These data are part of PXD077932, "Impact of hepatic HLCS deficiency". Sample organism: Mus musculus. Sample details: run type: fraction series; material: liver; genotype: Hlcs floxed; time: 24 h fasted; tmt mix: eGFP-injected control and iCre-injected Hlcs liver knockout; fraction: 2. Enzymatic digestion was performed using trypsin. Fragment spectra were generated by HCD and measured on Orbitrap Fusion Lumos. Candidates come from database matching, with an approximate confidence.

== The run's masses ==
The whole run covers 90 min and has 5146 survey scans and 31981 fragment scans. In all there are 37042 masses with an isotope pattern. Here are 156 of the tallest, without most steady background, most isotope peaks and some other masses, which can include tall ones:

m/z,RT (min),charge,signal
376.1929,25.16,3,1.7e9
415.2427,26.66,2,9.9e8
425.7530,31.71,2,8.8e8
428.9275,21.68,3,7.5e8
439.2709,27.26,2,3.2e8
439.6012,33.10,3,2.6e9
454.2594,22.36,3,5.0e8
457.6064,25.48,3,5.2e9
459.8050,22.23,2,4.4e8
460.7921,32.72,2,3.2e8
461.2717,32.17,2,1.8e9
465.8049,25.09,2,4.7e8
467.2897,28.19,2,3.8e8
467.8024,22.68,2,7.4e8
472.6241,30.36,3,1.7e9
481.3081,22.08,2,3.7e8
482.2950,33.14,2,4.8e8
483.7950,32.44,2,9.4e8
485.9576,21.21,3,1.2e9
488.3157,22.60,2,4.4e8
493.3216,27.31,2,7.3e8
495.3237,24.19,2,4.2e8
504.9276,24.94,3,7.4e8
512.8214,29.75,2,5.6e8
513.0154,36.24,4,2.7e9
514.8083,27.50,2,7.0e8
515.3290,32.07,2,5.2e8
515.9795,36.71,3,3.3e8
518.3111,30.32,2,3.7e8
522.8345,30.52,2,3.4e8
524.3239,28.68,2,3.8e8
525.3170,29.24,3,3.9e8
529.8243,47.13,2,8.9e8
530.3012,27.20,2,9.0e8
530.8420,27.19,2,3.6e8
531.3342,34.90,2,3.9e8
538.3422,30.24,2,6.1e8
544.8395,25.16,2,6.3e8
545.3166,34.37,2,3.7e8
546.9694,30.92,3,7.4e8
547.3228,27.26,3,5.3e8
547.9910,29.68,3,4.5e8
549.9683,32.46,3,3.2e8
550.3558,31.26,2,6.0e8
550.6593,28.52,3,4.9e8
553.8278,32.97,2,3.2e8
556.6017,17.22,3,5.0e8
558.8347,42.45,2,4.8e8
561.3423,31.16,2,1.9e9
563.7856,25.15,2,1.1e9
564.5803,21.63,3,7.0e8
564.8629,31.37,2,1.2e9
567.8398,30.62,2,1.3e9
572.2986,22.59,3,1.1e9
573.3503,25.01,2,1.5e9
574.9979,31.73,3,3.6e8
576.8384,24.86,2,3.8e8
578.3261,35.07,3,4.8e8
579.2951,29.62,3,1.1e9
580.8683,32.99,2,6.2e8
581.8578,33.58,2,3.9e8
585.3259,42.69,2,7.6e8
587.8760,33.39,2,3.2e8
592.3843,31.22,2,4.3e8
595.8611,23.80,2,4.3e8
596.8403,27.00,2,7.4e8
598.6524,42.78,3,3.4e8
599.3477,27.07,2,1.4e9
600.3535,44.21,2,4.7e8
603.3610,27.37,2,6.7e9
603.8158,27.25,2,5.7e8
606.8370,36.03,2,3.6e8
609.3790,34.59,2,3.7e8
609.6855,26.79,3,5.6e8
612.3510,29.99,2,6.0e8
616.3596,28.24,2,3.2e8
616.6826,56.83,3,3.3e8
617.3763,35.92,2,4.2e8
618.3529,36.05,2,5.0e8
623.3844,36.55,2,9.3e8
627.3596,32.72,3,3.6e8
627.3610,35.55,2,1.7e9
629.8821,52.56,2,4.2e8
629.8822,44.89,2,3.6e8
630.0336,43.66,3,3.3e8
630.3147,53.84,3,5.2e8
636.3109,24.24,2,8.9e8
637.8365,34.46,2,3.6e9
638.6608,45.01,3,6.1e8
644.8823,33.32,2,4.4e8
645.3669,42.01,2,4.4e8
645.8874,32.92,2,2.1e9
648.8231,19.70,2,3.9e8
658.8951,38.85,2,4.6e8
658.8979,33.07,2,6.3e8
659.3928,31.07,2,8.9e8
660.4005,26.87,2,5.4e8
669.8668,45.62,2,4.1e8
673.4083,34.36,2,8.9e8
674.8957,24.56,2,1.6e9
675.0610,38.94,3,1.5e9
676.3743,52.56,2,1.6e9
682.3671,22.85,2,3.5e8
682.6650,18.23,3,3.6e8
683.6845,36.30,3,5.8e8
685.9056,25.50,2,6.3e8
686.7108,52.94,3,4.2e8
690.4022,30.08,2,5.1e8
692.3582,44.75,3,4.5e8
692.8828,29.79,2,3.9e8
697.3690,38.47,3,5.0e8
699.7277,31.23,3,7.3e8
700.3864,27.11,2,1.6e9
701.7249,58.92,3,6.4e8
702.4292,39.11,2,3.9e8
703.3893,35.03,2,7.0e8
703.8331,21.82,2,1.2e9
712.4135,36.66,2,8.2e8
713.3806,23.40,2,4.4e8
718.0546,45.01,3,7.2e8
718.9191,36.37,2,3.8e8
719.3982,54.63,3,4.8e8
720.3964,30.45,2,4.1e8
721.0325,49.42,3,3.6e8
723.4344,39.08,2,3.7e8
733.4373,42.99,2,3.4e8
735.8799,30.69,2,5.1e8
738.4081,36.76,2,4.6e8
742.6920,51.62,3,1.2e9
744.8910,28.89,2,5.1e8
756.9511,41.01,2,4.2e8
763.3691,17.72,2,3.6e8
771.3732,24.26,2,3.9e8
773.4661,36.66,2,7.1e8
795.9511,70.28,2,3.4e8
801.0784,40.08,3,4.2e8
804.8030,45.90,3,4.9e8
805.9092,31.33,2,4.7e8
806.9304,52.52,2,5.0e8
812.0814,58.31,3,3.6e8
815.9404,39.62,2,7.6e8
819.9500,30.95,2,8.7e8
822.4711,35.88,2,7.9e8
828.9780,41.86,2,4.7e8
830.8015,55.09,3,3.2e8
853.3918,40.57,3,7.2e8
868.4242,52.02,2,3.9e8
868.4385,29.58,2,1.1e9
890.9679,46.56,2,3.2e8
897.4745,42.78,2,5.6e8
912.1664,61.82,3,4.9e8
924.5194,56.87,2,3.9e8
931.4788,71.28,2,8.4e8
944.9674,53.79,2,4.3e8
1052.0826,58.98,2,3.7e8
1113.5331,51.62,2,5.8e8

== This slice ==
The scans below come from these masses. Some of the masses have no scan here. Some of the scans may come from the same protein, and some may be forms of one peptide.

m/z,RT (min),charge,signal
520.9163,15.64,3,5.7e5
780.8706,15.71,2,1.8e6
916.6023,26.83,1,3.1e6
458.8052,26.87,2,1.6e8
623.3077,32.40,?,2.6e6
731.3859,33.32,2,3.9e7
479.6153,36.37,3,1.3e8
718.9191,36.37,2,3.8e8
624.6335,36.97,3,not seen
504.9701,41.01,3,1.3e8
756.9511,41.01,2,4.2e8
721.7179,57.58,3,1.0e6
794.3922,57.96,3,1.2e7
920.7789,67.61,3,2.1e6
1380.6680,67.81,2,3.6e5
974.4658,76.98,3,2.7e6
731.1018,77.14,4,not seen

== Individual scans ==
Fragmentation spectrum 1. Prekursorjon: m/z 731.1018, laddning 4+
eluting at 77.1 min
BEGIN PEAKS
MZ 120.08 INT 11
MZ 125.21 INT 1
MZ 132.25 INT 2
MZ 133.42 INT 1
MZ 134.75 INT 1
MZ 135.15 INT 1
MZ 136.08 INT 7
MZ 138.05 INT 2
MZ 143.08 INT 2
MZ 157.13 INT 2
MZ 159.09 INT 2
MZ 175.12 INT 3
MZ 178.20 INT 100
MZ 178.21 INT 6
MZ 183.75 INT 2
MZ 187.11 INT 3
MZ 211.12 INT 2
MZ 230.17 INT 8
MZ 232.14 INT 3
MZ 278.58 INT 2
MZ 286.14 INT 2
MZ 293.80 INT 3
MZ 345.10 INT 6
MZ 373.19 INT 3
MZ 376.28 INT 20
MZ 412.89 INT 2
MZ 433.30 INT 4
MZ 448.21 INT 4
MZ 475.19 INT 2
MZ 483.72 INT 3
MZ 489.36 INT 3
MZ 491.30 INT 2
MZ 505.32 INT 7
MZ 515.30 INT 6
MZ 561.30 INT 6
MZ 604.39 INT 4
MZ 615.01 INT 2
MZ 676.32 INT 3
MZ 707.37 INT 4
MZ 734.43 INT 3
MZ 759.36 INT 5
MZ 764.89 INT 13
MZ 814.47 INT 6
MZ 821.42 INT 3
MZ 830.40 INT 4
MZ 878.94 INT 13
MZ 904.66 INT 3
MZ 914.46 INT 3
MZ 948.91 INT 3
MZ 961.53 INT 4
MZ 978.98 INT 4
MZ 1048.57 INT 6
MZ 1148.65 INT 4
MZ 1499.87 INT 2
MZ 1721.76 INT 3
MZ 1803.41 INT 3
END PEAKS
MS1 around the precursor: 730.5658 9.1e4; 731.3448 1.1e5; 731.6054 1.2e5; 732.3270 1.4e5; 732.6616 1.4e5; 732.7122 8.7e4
Ions assigned: immonium F 120.08 | immonium W 159.09 | y1 175.12 | tag ion 230.17 | y2 232.14 | y4 448.21 | b3 515.30 | y5 561.30 | y6 676.32 | b10^2+ 707.37 | y7-64 759.36 | b11^2+ 764.89 | b5 814.47 | b12^2+ 821.42 | y8-64 830.40 | b13^2+ 878.94 | b14^2+ 914.46 | b6 961.53 | b15^2+ 978.98 | b7 1048.57
Candidates:
  (+229.16)-AVDWIFSHIDDLDAEAAM(+15.99)DISEGR [99%]

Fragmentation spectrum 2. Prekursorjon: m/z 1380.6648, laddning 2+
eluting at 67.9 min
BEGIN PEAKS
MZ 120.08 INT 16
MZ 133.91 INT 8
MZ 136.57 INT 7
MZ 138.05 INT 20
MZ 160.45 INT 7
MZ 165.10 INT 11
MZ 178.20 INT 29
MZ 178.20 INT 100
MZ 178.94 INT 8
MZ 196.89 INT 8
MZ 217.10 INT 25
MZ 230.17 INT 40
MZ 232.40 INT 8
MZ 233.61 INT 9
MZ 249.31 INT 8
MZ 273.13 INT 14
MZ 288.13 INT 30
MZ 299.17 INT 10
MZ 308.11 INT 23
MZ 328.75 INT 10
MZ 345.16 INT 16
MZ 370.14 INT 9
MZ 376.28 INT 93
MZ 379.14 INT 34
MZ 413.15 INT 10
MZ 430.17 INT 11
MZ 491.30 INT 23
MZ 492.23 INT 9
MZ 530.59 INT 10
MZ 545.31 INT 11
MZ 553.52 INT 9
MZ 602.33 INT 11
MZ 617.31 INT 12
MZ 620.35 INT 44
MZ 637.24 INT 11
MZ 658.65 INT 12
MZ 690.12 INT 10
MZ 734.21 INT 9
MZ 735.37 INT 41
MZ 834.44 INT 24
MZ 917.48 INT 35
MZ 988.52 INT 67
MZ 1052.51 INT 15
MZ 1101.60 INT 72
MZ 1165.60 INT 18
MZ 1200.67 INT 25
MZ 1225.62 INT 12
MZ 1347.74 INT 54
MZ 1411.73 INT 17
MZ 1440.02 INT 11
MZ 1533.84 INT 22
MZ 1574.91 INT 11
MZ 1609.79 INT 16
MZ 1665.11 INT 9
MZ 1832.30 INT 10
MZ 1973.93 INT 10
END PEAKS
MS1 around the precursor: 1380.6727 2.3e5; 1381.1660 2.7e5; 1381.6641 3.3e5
Ions assigned: immonium F 120.08 | tag ion 230.17 | int(ALN) 299.17 | b2 308.11 | int(C(+57.02)AL) 345.16 | y1 376.28 | b3 379.14 | int(NWE) 430.17 | y2 491.30 | b4 492.23 | y3-18 602.33 | y3 620.35 | y4 735.37 | y5 834.44 | y6-64 917.48 | y7-64 988.52 | y7 1052.51 | y8-64 1101.60 | y8 1165.60 | y9-64 1200.67 | y10-64 1347.74 | y10 1411.73 | y12-64 1533.84
Candidates:
  FC(+57.02)ALNWENQSVFVLAM(+15.99)VDEDK(+229.16) [99%]

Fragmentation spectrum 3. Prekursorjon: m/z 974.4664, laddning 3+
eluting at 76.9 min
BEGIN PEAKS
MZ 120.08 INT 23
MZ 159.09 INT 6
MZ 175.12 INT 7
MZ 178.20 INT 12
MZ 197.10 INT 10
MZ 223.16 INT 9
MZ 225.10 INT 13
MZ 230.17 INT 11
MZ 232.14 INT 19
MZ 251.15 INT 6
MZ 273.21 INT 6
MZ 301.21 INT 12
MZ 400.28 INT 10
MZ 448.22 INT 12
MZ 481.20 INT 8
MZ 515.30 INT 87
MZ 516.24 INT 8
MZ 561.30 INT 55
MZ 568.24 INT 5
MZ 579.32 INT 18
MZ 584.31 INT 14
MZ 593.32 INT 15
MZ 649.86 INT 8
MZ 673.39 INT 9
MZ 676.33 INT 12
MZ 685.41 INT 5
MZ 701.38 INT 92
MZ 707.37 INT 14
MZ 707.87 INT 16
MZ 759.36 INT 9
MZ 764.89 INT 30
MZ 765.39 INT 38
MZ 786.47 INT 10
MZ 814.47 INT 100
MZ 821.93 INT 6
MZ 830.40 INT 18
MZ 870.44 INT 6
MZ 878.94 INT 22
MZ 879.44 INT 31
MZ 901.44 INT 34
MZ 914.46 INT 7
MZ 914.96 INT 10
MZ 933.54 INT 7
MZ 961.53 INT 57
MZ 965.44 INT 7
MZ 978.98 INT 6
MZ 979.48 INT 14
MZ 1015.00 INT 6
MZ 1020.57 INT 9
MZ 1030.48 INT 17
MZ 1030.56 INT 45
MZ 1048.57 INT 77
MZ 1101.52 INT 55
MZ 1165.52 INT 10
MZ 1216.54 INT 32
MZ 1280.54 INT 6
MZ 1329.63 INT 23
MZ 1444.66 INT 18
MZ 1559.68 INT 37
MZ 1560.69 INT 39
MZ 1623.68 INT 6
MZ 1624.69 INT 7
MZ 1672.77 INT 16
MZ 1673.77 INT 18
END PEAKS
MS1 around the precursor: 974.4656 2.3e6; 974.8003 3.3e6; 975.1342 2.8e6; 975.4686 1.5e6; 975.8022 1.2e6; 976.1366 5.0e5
The same neutral mass as scan 1, at another charge and at about the same time. The peaks in common include that scan's b13^2+, b14^2+, b15^2+, y1, y2, y4, y5 and y6.
Ions assigned: immonium F 120.08 | immonium W 159.09 | y1 175.12 | int(SH-28) 197.10 | int(HI-28) 223.16 | int(SH) 225.10 | tag ion 230.17 | y2 232.14 | int(HI) 251.15 | a1 273.21 | b1 301.21 | b2 400.28 | y4 448.22 | int(HIDD) 481.20 | b3 515.30 | y5 561.30 | b8-18^2+ 584.31 | b8^2+ 593.32 | b9^2+ 649.86 | a4 673.39 | y6 676.33 | b4 701.38 | b10^2+ 707.37 | b10^2+ M+1 707.87 | y7-64 759.36 | b11^2+ 764.89 | b11^2+ M+1 765.39 | a5 786.47 | b5 814.47 | y8-64 830.40 | b13^2+ 878.94 | b13^2+ M+1 879.44 | y9-64 901.44 | b14^2+ 914.46 | b14^2+ M+1 914.96 | a6 933.54 | b6 961.53 | y9 965.44 | b15^2+ 978.98 | a7 1020.57 | y10-64 1030.48 | b7-18 1030.56 | b7 1048.57 | y11-64 1101.52 | y11 1165.52 | y12-64 1216.54 | y12 1280.54 | y13-64 1329.63 | y14-64 1444.66 | y15-64 1559.68 | y15-64 M+1 1560.69 | y15 1623.68 | y15 M+1 1624.69 | y16-64 1672.77 | y16-64 M+1 1673.77
Candidates:
  (+229.16)-AVDWIFSHIDDLDAEAAM(+15.99)DISEGR [99%]

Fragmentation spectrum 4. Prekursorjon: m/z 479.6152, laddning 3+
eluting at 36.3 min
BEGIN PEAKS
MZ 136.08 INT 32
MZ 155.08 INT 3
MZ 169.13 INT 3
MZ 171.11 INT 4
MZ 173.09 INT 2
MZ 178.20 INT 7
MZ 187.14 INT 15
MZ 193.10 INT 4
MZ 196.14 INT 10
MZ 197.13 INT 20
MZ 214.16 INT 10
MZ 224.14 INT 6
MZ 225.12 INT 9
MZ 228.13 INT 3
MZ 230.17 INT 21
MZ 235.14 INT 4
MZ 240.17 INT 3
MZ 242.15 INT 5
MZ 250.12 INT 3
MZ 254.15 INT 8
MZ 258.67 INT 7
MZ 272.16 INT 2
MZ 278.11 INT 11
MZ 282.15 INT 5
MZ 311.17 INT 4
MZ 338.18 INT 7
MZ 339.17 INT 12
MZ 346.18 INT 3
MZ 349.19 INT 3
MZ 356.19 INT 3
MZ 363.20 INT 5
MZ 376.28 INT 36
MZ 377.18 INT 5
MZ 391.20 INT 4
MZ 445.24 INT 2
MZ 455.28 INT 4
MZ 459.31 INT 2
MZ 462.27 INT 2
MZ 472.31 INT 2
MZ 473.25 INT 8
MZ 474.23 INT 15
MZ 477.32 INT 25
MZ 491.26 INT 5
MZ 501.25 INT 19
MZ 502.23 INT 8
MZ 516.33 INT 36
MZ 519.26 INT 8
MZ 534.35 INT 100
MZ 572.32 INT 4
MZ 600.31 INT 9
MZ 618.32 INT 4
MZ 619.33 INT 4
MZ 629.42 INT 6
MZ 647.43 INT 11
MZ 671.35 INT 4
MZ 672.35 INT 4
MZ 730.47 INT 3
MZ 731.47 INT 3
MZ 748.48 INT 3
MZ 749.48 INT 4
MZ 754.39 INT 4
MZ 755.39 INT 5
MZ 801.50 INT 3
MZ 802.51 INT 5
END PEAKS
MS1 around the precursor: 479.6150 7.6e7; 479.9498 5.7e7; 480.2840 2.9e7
Ions assigned: immonium Y 136.08 | int(AT-18) 155.08 | int(LG) 171.11 | int(AT) 173.09 | a2 214.16 | b2-18 224.14 | b2-17 225.12 | int(LGG) 228.13 | tag ion 230.17 | b2 242.15 | int(VAT-18) 254.15 | y3-18^2+ 258.67 | int(VAT) 272.16 | int(GGY) 278.11 | b3-17 282.15 | b4-18 338.18 | b4-17 339.17 | b4 356.19 | y1 376.28 | int(GGYV) 377.18 | int(LGGY) 391.20 | y2-18 459.31 | y2 477.32 | a5 491.26 | b5-18 501.25 | b5-17 502.23 | y3-18 516.33 | b5 519.26 | y3 534.35 | b6-18 600.31 | b6 618.32 | y4-18 629.42 | y4 647.43 | b7-18 671.35 | y5-18 730.47 | y5 748.48 | y6-18 801.50
Candidates:
  QLGGYVATIGTK(+229.16) [99%]

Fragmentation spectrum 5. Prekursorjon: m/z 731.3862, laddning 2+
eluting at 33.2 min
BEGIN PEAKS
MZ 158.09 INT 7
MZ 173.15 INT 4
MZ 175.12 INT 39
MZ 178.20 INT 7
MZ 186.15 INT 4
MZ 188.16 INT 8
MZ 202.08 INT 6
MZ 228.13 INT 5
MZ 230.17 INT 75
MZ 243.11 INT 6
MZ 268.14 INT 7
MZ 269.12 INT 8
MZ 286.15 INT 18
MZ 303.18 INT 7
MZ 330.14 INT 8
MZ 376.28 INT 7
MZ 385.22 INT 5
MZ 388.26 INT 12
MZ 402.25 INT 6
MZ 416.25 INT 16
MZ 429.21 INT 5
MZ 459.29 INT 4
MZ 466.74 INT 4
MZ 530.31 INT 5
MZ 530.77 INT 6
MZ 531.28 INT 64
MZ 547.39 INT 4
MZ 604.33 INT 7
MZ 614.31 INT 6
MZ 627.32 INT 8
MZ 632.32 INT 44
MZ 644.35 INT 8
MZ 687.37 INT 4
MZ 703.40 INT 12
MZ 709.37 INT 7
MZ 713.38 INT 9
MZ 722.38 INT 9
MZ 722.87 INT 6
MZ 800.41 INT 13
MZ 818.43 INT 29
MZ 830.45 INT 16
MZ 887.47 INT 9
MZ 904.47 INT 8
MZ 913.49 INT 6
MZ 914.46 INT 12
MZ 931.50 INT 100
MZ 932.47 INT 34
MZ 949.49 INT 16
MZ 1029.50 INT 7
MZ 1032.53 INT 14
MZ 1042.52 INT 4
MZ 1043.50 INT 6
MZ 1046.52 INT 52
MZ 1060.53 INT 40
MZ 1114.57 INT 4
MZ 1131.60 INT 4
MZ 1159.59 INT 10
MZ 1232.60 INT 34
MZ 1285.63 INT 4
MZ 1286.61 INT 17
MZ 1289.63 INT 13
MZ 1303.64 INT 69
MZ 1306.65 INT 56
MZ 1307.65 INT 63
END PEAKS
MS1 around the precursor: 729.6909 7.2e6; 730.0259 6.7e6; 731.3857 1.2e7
Ions assigned: y1-17 158.09 | y1 175.12 | int(SN) 202.08 | int(QV) 228.13 | tag ion 230.17 | int(NQ) 243.11 | y2-17 286.15 | y2 303.18 | int(SNQ) 330.14 | y3-17 385.22 | a1 388.26 | y3 402.25 | b1 416.25 | int(VSNQ) 429.21 | y4 530.31 | b2 531.28 | a3 604.33 | b3-18 614.31 | y5-17 627.32 | b3 632.32 | y5 644.35 | b4-18 713.38 | precursor-18^2+ 722.38 | precursor-17^2+ 722.87 | b5-18 800.41 | b5 818.43 | y7 830.45 | a6 904.47 | y8-18 913.49 | b6-18 914.46 | y8 931.50 | b6 932.47 | y9-17 1029.50 | a7 1032.53 | b7-18 1042.52 | b7-17 1043.50 | y9 1046.52 | b7 1060.53 | a8 1131.60 | b8 1159.59
Candidates:
  (+229.16)-WDTVSNQVQR [99%]

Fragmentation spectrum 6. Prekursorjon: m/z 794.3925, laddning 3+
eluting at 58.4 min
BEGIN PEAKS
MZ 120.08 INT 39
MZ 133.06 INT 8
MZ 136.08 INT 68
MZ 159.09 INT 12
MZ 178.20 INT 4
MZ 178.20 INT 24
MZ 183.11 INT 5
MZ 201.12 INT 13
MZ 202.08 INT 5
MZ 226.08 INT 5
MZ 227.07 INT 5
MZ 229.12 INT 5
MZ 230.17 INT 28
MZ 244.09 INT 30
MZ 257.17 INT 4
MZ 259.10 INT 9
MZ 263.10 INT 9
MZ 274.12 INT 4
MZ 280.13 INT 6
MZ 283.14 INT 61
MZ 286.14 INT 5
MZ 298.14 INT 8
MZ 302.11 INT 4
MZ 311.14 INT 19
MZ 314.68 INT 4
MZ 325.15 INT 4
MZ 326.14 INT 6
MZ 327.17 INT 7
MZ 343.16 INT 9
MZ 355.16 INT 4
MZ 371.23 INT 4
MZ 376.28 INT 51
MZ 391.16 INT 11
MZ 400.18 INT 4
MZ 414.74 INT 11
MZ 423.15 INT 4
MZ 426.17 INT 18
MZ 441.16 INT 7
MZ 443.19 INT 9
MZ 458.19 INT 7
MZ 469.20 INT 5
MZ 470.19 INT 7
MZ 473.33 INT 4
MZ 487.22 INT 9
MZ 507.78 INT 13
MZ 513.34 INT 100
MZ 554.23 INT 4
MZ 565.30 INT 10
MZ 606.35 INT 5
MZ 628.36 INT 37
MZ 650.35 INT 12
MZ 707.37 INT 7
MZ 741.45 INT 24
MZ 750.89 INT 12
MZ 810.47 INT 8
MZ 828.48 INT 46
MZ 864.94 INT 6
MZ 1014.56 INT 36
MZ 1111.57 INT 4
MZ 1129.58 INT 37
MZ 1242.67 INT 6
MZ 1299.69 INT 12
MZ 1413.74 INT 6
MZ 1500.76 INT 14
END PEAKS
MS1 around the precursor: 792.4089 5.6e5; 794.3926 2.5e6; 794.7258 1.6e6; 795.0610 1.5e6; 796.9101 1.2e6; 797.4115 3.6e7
Ions assigned: immonium F 120.08 | immonium Y 136.08 | immonium W 159.09 | int(IS-18) 183.11 | int(IS) 201.12 | int(SN) 202.08 | int(DI) 229.12 | tag ion 230.17 | int(DQ) 244.09 | y2^2+ 257.17 | int(SNG) 259.10 | int(FD) 263.10 | int(WS) 274.12 | a2 283.14 | int(GLD) 286.14 | int(DW) 302.11 | b2 311.14 | y3^2+ 314.68 | int(DQV) 343.16 | y4^2+ 371.23 | y1 376.28 | int(FDQ) 391.16 | int(NGLD) 400.18 | y5^2+ 414.74 | b3 426.17 | int(DQVD) 458.19 | y6^2+ 507.78 | y2 513.34 | b4 554.23 | y7^2+ 565.30 | y3 628.36 | y9^2+ 650.35 | y10^2+ 707.37 | y4 741.45 | y11^2+ 750.89 | y5-18 810.47 | y5 828.48 | y13^2+ 864.94 | y6 1014.56 | y7-18 1111.57 | y7 1129.58 | y8 1242.67 | y9 1299.69 | y10 1413.74 | y11 1500.76
Candidates:
  YFDQVDISNGLDWSLDHK(+229.16) [99%]

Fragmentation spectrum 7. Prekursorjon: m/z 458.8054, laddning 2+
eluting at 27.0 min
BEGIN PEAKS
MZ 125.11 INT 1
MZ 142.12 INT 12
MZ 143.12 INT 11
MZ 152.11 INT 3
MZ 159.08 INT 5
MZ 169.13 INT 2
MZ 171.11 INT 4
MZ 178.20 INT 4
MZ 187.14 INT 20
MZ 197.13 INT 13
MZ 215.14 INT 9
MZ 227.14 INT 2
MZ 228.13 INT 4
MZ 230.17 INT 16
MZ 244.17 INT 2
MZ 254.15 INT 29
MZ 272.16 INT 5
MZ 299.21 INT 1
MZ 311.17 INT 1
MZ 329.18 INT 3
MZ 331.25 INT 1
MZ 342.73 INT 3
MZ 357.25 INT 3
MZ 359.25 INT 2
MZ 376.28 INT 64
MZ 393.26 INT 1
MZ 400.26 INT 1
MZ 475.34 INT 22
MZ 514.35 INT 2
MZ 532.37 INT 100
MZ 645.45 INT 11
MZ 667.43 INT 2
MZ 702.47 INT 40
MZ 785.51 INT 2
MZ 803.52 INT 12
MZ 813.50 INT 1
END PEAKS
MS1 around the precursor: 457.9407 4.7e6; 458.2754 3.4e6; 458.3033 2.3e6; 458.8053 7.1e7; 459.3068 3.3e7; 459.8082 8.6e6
Ions assigned: int(GL-28) 143.12 | int(TG) 159.08 | int(GL) 171.11 | a2 187.14 | b2-18 197.13 | b2 215.14 | int(GLG) 228.13 | tag ion 230.17 | a3 244.17 | b3-18 254.15 | b3 272.16 | int(TGLG) 329.18 | y1-17 359.25 | y1 376.28 | y6-18^2+ 393.26 | y2 475.34 | y3-18 514.35 | y3 532.37 | y4 645.45 | y5 702.47 | y6-18 785.51 | y6 803.52
Candidates:
  ITGLGVK(+229.16) [99%]

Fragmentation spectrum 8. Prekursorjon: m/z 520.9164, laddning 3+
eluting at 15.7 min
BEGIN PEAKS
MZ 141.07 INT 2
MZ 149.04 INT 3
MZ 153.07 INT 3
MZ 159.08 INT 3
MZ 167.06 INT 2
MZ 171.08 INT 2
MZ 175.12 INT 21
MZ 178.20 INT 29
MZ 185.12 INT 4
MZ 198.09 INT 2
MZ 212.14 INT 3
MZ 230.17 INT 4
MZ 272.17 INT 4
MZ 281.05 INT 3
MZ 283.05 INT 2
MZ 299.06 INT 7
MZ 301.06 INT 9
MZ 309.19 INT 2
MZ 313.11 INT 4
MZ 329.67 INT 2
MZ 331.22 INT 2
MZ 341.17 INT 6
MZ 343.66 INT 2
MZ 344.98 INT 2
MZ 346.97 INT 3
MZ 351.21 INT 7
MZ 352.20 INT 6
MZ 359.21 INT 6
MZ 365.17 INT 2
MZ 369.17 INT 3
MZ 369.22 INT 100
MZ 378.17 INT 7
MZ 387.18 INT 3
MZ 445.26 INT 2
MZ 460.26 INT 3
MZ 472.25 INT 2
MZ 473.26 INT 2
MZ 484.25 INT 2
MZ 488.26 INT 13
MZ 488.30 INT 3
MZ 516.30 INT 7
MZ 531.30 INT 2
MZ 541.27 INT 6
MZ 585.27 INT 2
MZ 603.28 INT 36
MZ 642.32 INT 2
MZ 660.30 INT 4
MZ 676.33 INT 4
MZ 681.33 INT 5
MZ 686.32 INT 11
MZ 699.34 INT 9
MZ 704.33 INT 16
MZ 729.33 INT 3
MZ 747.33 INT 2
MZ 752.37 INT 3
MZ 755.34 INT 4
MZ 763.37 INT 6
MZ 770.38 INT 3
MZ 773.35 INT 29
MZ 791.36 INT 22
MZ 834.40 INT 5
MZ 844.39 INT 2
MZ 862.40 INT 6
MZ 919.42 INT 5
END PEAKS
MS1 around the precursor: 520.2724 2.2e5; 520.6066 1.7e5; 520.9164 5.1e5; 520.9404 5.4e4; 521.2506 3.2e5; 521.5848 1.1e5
Ions assigned: int(SA-18) 141.07 | int(SA) 159.08 | y1 175.12 | y3^2+ 185.12 | tag ion 230.17 | y2 272.17 | a1 331.22 | y7-18^2+ 341.17 | y3-18 351.21 | y3-17 352.20 | b1 359.21 | y3 369.22 | a2 460.26 | y4 484.25 | b2 488.26 | y5 541.27 | b3-18 585.27 | b3 603.28 | y6 642.32 | a4 676.33 | y7-18 681.33 | b4-18 686.32 | y7 699.34 | b4 704.33 | y8-18 752.37 | a5 763.37 | y8 770.38 | b5-18 773.35 | b5 791.36 | a6 834.40 | b6-18 844.39 | b6 862.40 | b7 919.42
Candidates:
  (+229.16)-EEDTSAGTGDPPR [99%]

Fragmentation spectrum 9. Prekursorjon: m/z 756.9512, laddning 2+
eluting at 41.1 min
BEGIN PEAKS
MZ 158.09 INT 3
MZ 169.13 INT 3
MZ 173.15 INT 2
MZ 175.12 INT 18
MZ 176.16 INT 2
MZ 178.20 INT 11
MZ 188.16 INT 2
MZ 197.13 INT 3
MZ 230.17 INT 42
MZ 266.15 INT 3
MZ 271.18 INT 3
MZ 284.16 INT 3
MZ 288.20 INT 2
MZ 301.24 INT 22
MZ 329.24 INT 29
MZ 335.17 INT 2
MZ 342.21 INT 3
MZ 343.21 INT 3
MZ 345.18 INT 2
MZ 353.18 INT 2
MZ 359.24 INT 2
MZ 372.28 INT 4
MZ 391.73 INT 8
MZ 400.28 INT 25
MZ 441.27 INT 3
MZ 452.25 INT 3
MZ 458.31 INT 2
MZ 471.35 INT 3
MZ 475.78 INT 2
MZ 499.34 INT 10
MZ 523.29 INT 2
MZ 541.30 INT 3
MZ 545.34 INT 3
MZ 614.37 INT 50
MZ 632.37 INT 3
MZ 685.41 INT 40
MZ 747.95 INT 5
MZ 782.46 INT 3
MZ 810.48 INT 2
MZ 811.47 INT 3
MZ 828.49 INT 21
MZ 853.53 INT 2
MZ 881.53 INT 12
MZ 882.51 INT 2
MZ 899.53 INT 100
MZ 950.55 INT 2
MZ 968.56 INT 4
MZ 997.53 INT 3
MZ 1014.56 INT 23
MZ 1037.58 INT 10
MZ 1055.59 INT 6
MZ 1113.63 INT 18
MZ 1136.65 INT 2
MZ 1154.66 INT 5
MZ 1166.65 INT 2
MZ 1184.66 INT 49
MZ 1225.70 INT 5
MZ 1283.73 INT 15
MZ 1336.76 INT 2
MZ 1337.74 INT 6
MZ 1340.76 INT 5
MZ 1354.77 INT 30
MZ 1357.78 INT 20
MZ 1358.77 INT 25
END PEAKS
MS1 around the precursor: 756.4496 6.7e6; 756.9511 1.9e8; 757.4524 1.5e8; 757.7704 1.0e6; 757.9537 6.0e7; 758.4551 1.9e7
Ions assigned: y1-17 158.09 | int(PV-28) 169.13 | y1 175.12 | int(PV) 197.13 | tag ion 230.17 | int(PVS-18) 266.15 | y2-17 271.18 | int(PVS) 284.16 | y2 288.20 | a1 301.24 | b1 329.24 | y3-17 342.21 | int(SSVA) 345.18 | y3 359.24 | a2 372.28 | b2 400.28 | y4 458.31 | a3 471.35 | b3 499.34 | int(PVSSVA) 541.30 | y5 545.34 | b4 614.37 | y6 632.37 | b5 685.41 | precursor-18^2+ 747.95 | b6 782.46 | y8-18 810.48 | y8-17 811.47 | y8 828.49 | a7 853.53 | b7 881.53 | y9-17 882.51 | y9 899.53 | b8-18 950.55 | b8 968.56 | y10-17 997.53 | y10 1014.56 | b9-18 1037.58 | b9 1055.59 | y11 1113.63 | b10-18 1136.65 | b10 1154.66 | y12-18 1166.65 | y12 1184.66 | b11 1225.70
Candidates:
  (+229.16)-VAVDAPVSSVALR [99%]

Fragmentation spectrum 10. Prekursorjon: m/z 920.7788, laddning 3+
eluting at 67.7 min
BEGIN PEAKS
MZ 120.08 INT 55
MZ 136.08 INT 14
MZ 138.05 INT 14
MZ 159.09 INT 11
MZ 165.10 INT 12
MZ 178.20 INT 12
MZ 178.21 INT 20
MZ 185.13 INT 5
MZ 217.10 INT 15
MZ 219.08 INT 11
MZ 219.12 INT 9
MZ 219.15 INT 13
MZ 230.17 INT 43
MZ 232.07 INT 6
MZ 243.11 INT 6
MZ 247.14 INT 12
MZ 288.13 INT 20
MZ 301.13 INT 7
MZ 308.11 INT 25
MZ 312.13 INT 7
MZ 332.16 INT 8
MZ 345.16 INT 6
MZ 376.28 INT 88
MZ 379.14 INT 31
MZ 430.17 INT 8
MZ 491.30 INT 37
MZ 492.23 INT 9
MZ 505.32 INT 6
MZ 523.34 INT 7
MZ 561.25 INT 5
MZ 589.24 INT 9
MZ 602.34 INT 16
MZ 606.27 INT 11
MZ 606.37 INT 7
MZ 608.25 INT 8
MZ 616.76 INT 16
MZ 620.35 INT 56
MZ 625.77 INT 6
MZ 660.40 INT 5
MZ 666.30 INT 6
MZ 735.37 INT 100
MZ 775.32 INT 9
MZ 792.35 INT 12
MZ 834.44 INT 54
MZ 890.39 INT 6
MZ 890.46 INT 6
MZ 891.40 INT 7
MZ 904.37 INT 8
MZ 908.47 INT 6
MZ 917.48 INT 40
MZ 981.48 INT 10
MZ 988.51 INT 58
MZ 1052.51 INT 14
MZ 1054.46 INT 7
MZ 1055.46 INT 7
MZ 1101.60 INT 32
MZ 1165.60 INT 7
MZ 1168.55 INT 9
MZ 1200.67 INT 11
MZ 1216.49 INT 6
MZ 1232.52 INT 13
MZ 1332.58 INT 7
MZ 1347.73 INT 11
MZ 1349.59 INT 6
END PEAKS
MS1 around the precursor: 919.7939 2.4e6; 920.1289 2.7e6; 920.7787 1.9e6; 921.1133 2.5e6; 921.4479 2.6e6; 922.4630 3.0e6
The same neutral mass as scan 2, in a different charge state and at about the same time. The peaks in common include that scan's b4, y1, y2, y3, y4, y5, y7 and y8.
Ions assigned: immonium F 120.08 | immonium W 159.09 | int(AL) 185.13 | int(AM(+15.99)) 219.08 | int(VF-28) 219.15 | tag ion 230.17 | int(C(+57.02)A) 232.07 | int(NQ) 243.11 | int(VF) 247.14 | int(NW) 301.13 | b2 308.11 | int(LAM(+15.99)) 332.16 | int(C(+57.02)AL) 345.16 | y1 376.28 | b3 379.14 | int(NWE) 430.17 | y2 491.30 | b4 492.23 | b5-17 589.24 | y3-18 602.34 | b5 606.27 | y3 620.35 | y4 735.37 | b6-17 775.32 | b6 792.35 | y5 834.44 | b7-17 904.37 | y6-64 917.48 | y6 981.48 | y7-64 988.51 | y7 1052.51 | y8-64 1101.60 | y8 1165.60 | y9-64 1200.67 | b10-18 1232.52 | b11-17 1332.58 | y10-64 1347.73 | b11 1349.59
Candidates:
  FC(+57.02)ALNWENQSVFVLAM(+15.99)VDEDK(+229.16) [99%]

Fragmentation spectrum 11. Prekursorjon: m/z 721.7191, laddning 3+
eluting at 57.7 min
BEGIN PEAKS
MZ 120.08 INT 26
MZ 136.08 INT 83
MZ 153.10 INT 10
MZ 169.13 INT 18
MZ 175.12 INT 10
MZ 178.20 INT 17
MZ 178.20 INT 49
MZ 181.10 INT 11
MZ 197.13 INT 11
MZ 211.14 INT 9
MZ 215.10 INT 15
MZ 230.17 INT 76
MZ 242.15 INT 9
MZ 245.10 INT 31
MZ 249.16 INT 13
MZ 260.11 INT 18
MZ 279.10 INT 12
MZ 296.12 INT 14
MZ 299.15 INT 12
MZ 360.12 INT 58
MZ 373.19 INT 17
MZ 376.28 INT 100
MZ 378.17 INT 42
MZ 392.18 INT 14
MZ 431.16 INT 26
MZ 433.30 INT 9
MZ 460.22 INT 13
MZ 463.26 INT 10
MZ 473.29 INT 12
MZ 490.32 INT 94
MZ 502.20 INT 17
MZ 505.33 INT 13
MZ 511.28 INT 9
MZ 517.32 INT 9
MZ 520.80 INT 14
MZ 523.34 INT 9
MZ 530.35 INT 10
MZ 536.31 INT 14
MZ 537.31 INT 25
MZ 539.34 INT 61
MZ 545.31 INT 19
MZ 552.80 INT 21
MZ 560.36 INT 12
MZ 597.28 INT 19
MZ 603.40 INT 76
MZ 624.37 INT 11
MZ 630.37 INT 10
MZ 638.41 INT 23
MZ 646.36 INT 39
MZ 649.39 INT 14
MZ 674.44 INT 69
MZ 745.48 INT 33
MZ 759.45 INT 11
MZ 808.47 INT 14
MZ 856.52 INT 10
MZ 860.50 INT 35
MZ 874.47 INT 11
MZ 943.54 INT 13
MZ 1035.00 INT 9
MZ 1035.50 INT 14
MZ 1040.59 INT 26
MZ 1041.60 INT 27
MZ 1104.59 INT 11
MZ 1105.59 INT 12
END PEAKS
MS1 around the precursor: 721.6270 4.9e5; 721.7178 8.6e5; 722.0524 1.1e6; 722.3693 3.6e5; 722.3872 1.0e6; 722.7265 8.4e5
Ions assigned: immonium Y 136.08 | b2 215.10 | tag ion 230.17 | int(PM(+15.99)D) 360.12 | int(IMQ) 373.19 | y1 376.28 | b3 378.17 | int(DYI) 392.18 | int(PM(+15.99)DA) 431.16 | y2-17 473.29 | y2 490.32 | int(PM(+15.99)DAA) 502.20 | y8-64^2+ 520.80 | y8^2+ 552.80 | y3 603.40 | y4 674.44 | y5 745.48 | y6 860.50 | y7-64 943.54 | y8-64 1040.59 | y8-64 M+1 1041.60 | y8 1104.59 | y8 M+1 1105.59
Candidates:
  VDYIMQLPVPM(+15.99)DAALNK(+229.16) [95%]

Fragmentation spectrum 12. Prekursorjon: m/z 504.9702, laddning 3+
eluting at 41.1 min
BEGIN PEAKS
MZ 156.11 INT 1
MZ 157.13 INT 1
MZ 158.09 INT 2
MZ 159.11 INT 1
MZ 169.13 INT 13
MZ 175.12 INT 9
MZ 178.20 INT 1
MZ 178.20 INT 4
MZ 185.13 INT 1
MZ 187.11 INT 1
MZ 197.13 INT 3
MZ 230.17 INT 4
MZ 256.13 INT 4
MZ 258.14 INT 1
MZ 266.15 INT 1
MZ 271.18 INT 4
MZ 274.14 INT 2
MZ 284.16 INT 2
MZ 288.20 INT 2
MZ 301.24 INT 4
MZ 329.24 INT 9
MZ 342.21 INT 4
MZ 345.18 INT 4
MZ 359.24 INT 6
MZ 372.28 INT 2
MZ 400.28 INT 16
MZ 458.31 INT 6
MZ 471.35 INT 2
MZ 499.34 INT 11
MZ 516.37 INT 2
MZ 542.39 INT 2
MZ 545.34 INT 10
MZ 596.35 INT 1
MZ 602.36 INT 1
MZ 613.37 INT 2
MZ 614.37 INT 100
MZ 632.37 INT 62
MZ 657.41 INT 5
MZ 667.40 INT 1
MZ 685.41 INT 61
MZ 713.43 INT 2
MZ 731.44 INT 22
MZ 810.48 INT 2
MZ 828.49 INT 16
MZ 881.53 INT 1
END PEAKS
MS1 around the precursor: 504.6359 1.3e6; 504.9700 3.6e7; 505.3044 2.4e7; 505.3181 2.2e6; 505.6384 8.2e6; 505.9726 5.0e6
The same neutral mass as scan 9, in a different charge state and at about the same time. Recurring here: that scan's b7, y1, y2, y3, y4, y5, y6 and y8.
Ions assigned: int(AL-28) 157.13 | y1-17 158.09 | int(VS-28) 159.11 | int(PV-28) 169.13 | y1 175.12 | int(AL) 185.13 | int(VS) 187.11 | int(PV) 197.13 | tag ion 230.17 | int(VSS-18) 256.13 | int(SVA) 258.14 | int(PVS-18) 266.15 | y2-17 271.18 | int(VSS) 274.14 | int(PVS) 284.16 | y2 288.20 | a1 301.24 | b1 329.24 | y3-17 342.21 | int(SSVA) 345.18 | y3 359.24 | a2 372.28 | b2 400.28 | y4 458.31 | a3 471.35 | b3 499.34 | y5 545.34 | b4 614.37 | y6 632.37 | a5 657.41 | b5-18 667.40 | b5 685.41 | y7-18 713.43 | y7 731.44 | y8-18 810.48 | y8 828.49 | b7 881.53
Candidates:
  (+229.16)-VAVDAPVSSVALR [99%]

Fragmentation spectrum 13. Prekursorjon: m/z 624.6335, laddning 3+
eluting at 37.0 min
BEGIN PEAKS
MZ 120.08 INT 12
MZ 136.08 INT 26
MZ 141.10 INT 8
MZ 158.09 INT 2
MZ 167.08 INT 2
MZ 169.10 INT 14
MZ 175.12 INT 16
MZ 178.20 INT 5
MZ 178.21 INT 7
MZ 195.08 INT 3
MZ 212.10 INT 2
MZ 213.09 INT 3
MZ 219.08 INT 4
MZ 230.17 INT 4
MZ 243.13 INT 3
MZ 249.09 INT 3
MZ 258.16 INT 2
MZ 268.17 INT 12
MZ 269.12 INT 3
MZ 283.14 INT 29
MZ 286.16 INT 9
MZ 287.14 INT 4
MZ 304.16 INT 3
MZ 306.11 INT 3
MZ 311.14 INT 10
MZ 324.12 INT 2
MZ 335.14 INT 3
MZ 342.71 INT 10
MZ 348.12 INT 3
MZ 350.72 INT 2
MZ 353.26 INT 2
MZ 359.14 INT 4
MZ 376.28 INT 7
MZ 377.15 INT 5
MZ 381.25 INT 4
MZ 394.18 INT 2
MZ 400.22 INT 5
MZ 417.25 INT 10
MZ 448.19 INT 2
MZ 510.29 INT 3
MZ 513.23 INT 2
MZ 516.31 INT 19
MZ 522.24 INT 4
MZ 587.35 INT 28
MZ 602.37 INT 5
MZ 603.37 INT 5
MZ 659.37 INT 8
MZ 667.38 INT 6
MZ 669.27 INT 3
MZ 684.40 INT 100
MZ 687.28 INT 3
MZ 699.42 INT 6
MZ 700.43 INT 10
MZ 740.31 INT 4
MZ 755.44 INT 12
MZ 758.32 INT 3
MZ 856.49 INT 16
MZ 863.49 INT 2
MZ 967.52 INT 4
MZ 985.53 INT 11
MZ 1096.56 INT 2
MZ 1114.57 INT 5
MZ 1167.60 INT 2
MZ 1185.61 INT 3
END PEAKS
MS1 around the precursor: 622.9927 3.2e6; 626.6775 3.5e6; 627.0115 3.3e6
Ions assigned: immonium F 120.08 | immonium Y 136.08 | int(AP-28) 141.10 | y1-17 158.09 | int(AP) 169.10 | y1 175.12 | int(M(+15.99)A) 219.08 | int(LE) 243.13 | int(TM(+15.99)) 249.09 | int(PAV) 268.17 | a2 283.14 | y2-17 287.14 | y2 304.16 | int(GTM(+15.99)) 306.11 | b2 311.14 | y6^2+ 342.71 | int(M(+15.99)AE) 348.12 | int(AGTM(+15.99)) 377.15 | int(PAVL) 381.25 | y3-17 400.22 | y3 417.25 | int(PAVLE) 510.29 | y4 516.31 | b5-18 522.24 | y5 587.35 | y6-17 667.38 | b6-18 669.27 | y6 684.40 | b6 687.28 | b7-18 740.31 | y7 755.44 | b7 758.32 | y8 856.49 | y9-18 967.52 | y9 985.53 | y10-18 1096.56 | y10 1114.57 | y11-18 1167.60 | y11 1185.61
Candidates:
  YFAGTM(+15.99)AEETAPAVLER [99%]

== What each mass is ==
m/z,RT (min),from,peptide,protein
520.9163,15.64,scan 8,(+229.16)-EEDTSAGTGDPPR,Usp5
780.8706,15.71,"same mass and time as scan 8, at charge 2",(+229.16)-EEDTSAGTGDPPR,Usp5
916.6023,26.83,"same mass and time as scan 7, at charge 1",ITGLGVK(+229.16),Rgn
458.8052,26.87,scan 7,ITGLGVK(+229.16),Rgn
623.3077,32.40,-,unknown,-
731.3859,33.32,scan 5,(+229.16)-WDTVSNQVQR,Rgn
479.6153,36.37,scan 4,QLGGYVATIGTK(+229.16),Rgn
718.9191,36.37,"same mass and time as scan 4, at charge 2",QLGGYVATIGTK(+229.16),Rgn
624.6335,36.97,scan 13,YFAGTM(+15.99)AEETAPAVLER,Rgn
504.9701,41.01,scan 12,(+229.16)-VAVDAPVSSVALR,Rgn
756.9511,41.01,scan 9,(+229.16)-VAVDAPVSSVALR,Rgn
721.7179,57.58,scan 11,VDYIMQLPVPM(+15.99)DAALNK(+229.16),Usp5
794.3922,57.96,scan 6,YFDQVDISNGLDWSLDHK(+229.16),Rgn
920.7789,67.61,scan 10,FC(+57.02)ALNWENQSVFVLAM(+15.99)VDEDK(+229.16),Rgn
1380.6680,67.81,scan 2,FC(+57.02)ALNWENQSVFVLAM(+15.99)VDEDK(+229.16),Rgn
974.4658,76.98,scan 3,(+229.16)-AVDWIFSHIDDLDAEAAM(+15.99)DISEGR,Usp5
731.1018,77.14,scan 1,(+229.16)-AVDWIFSHIDDLDAEAAM(+15.99)DISEGR,Usp5

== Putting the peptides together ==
- Scans 1, 3, 8 and 11: 3 peptides of Ubiquitin carboxyl-terminal hydrolase 5 (Usp5, P56399). These scans cover residues 81-93, 483-499 and 755-778 of its 858 residues.
- Scans 2, 4, 5, 6, 7, 9, 10, 12 and 13: 7 peptides of Regucalcin (Rgn, Q64374). These scans cover residues 42-97, 113-129, 146-163 and 284-290 of its 299 residues.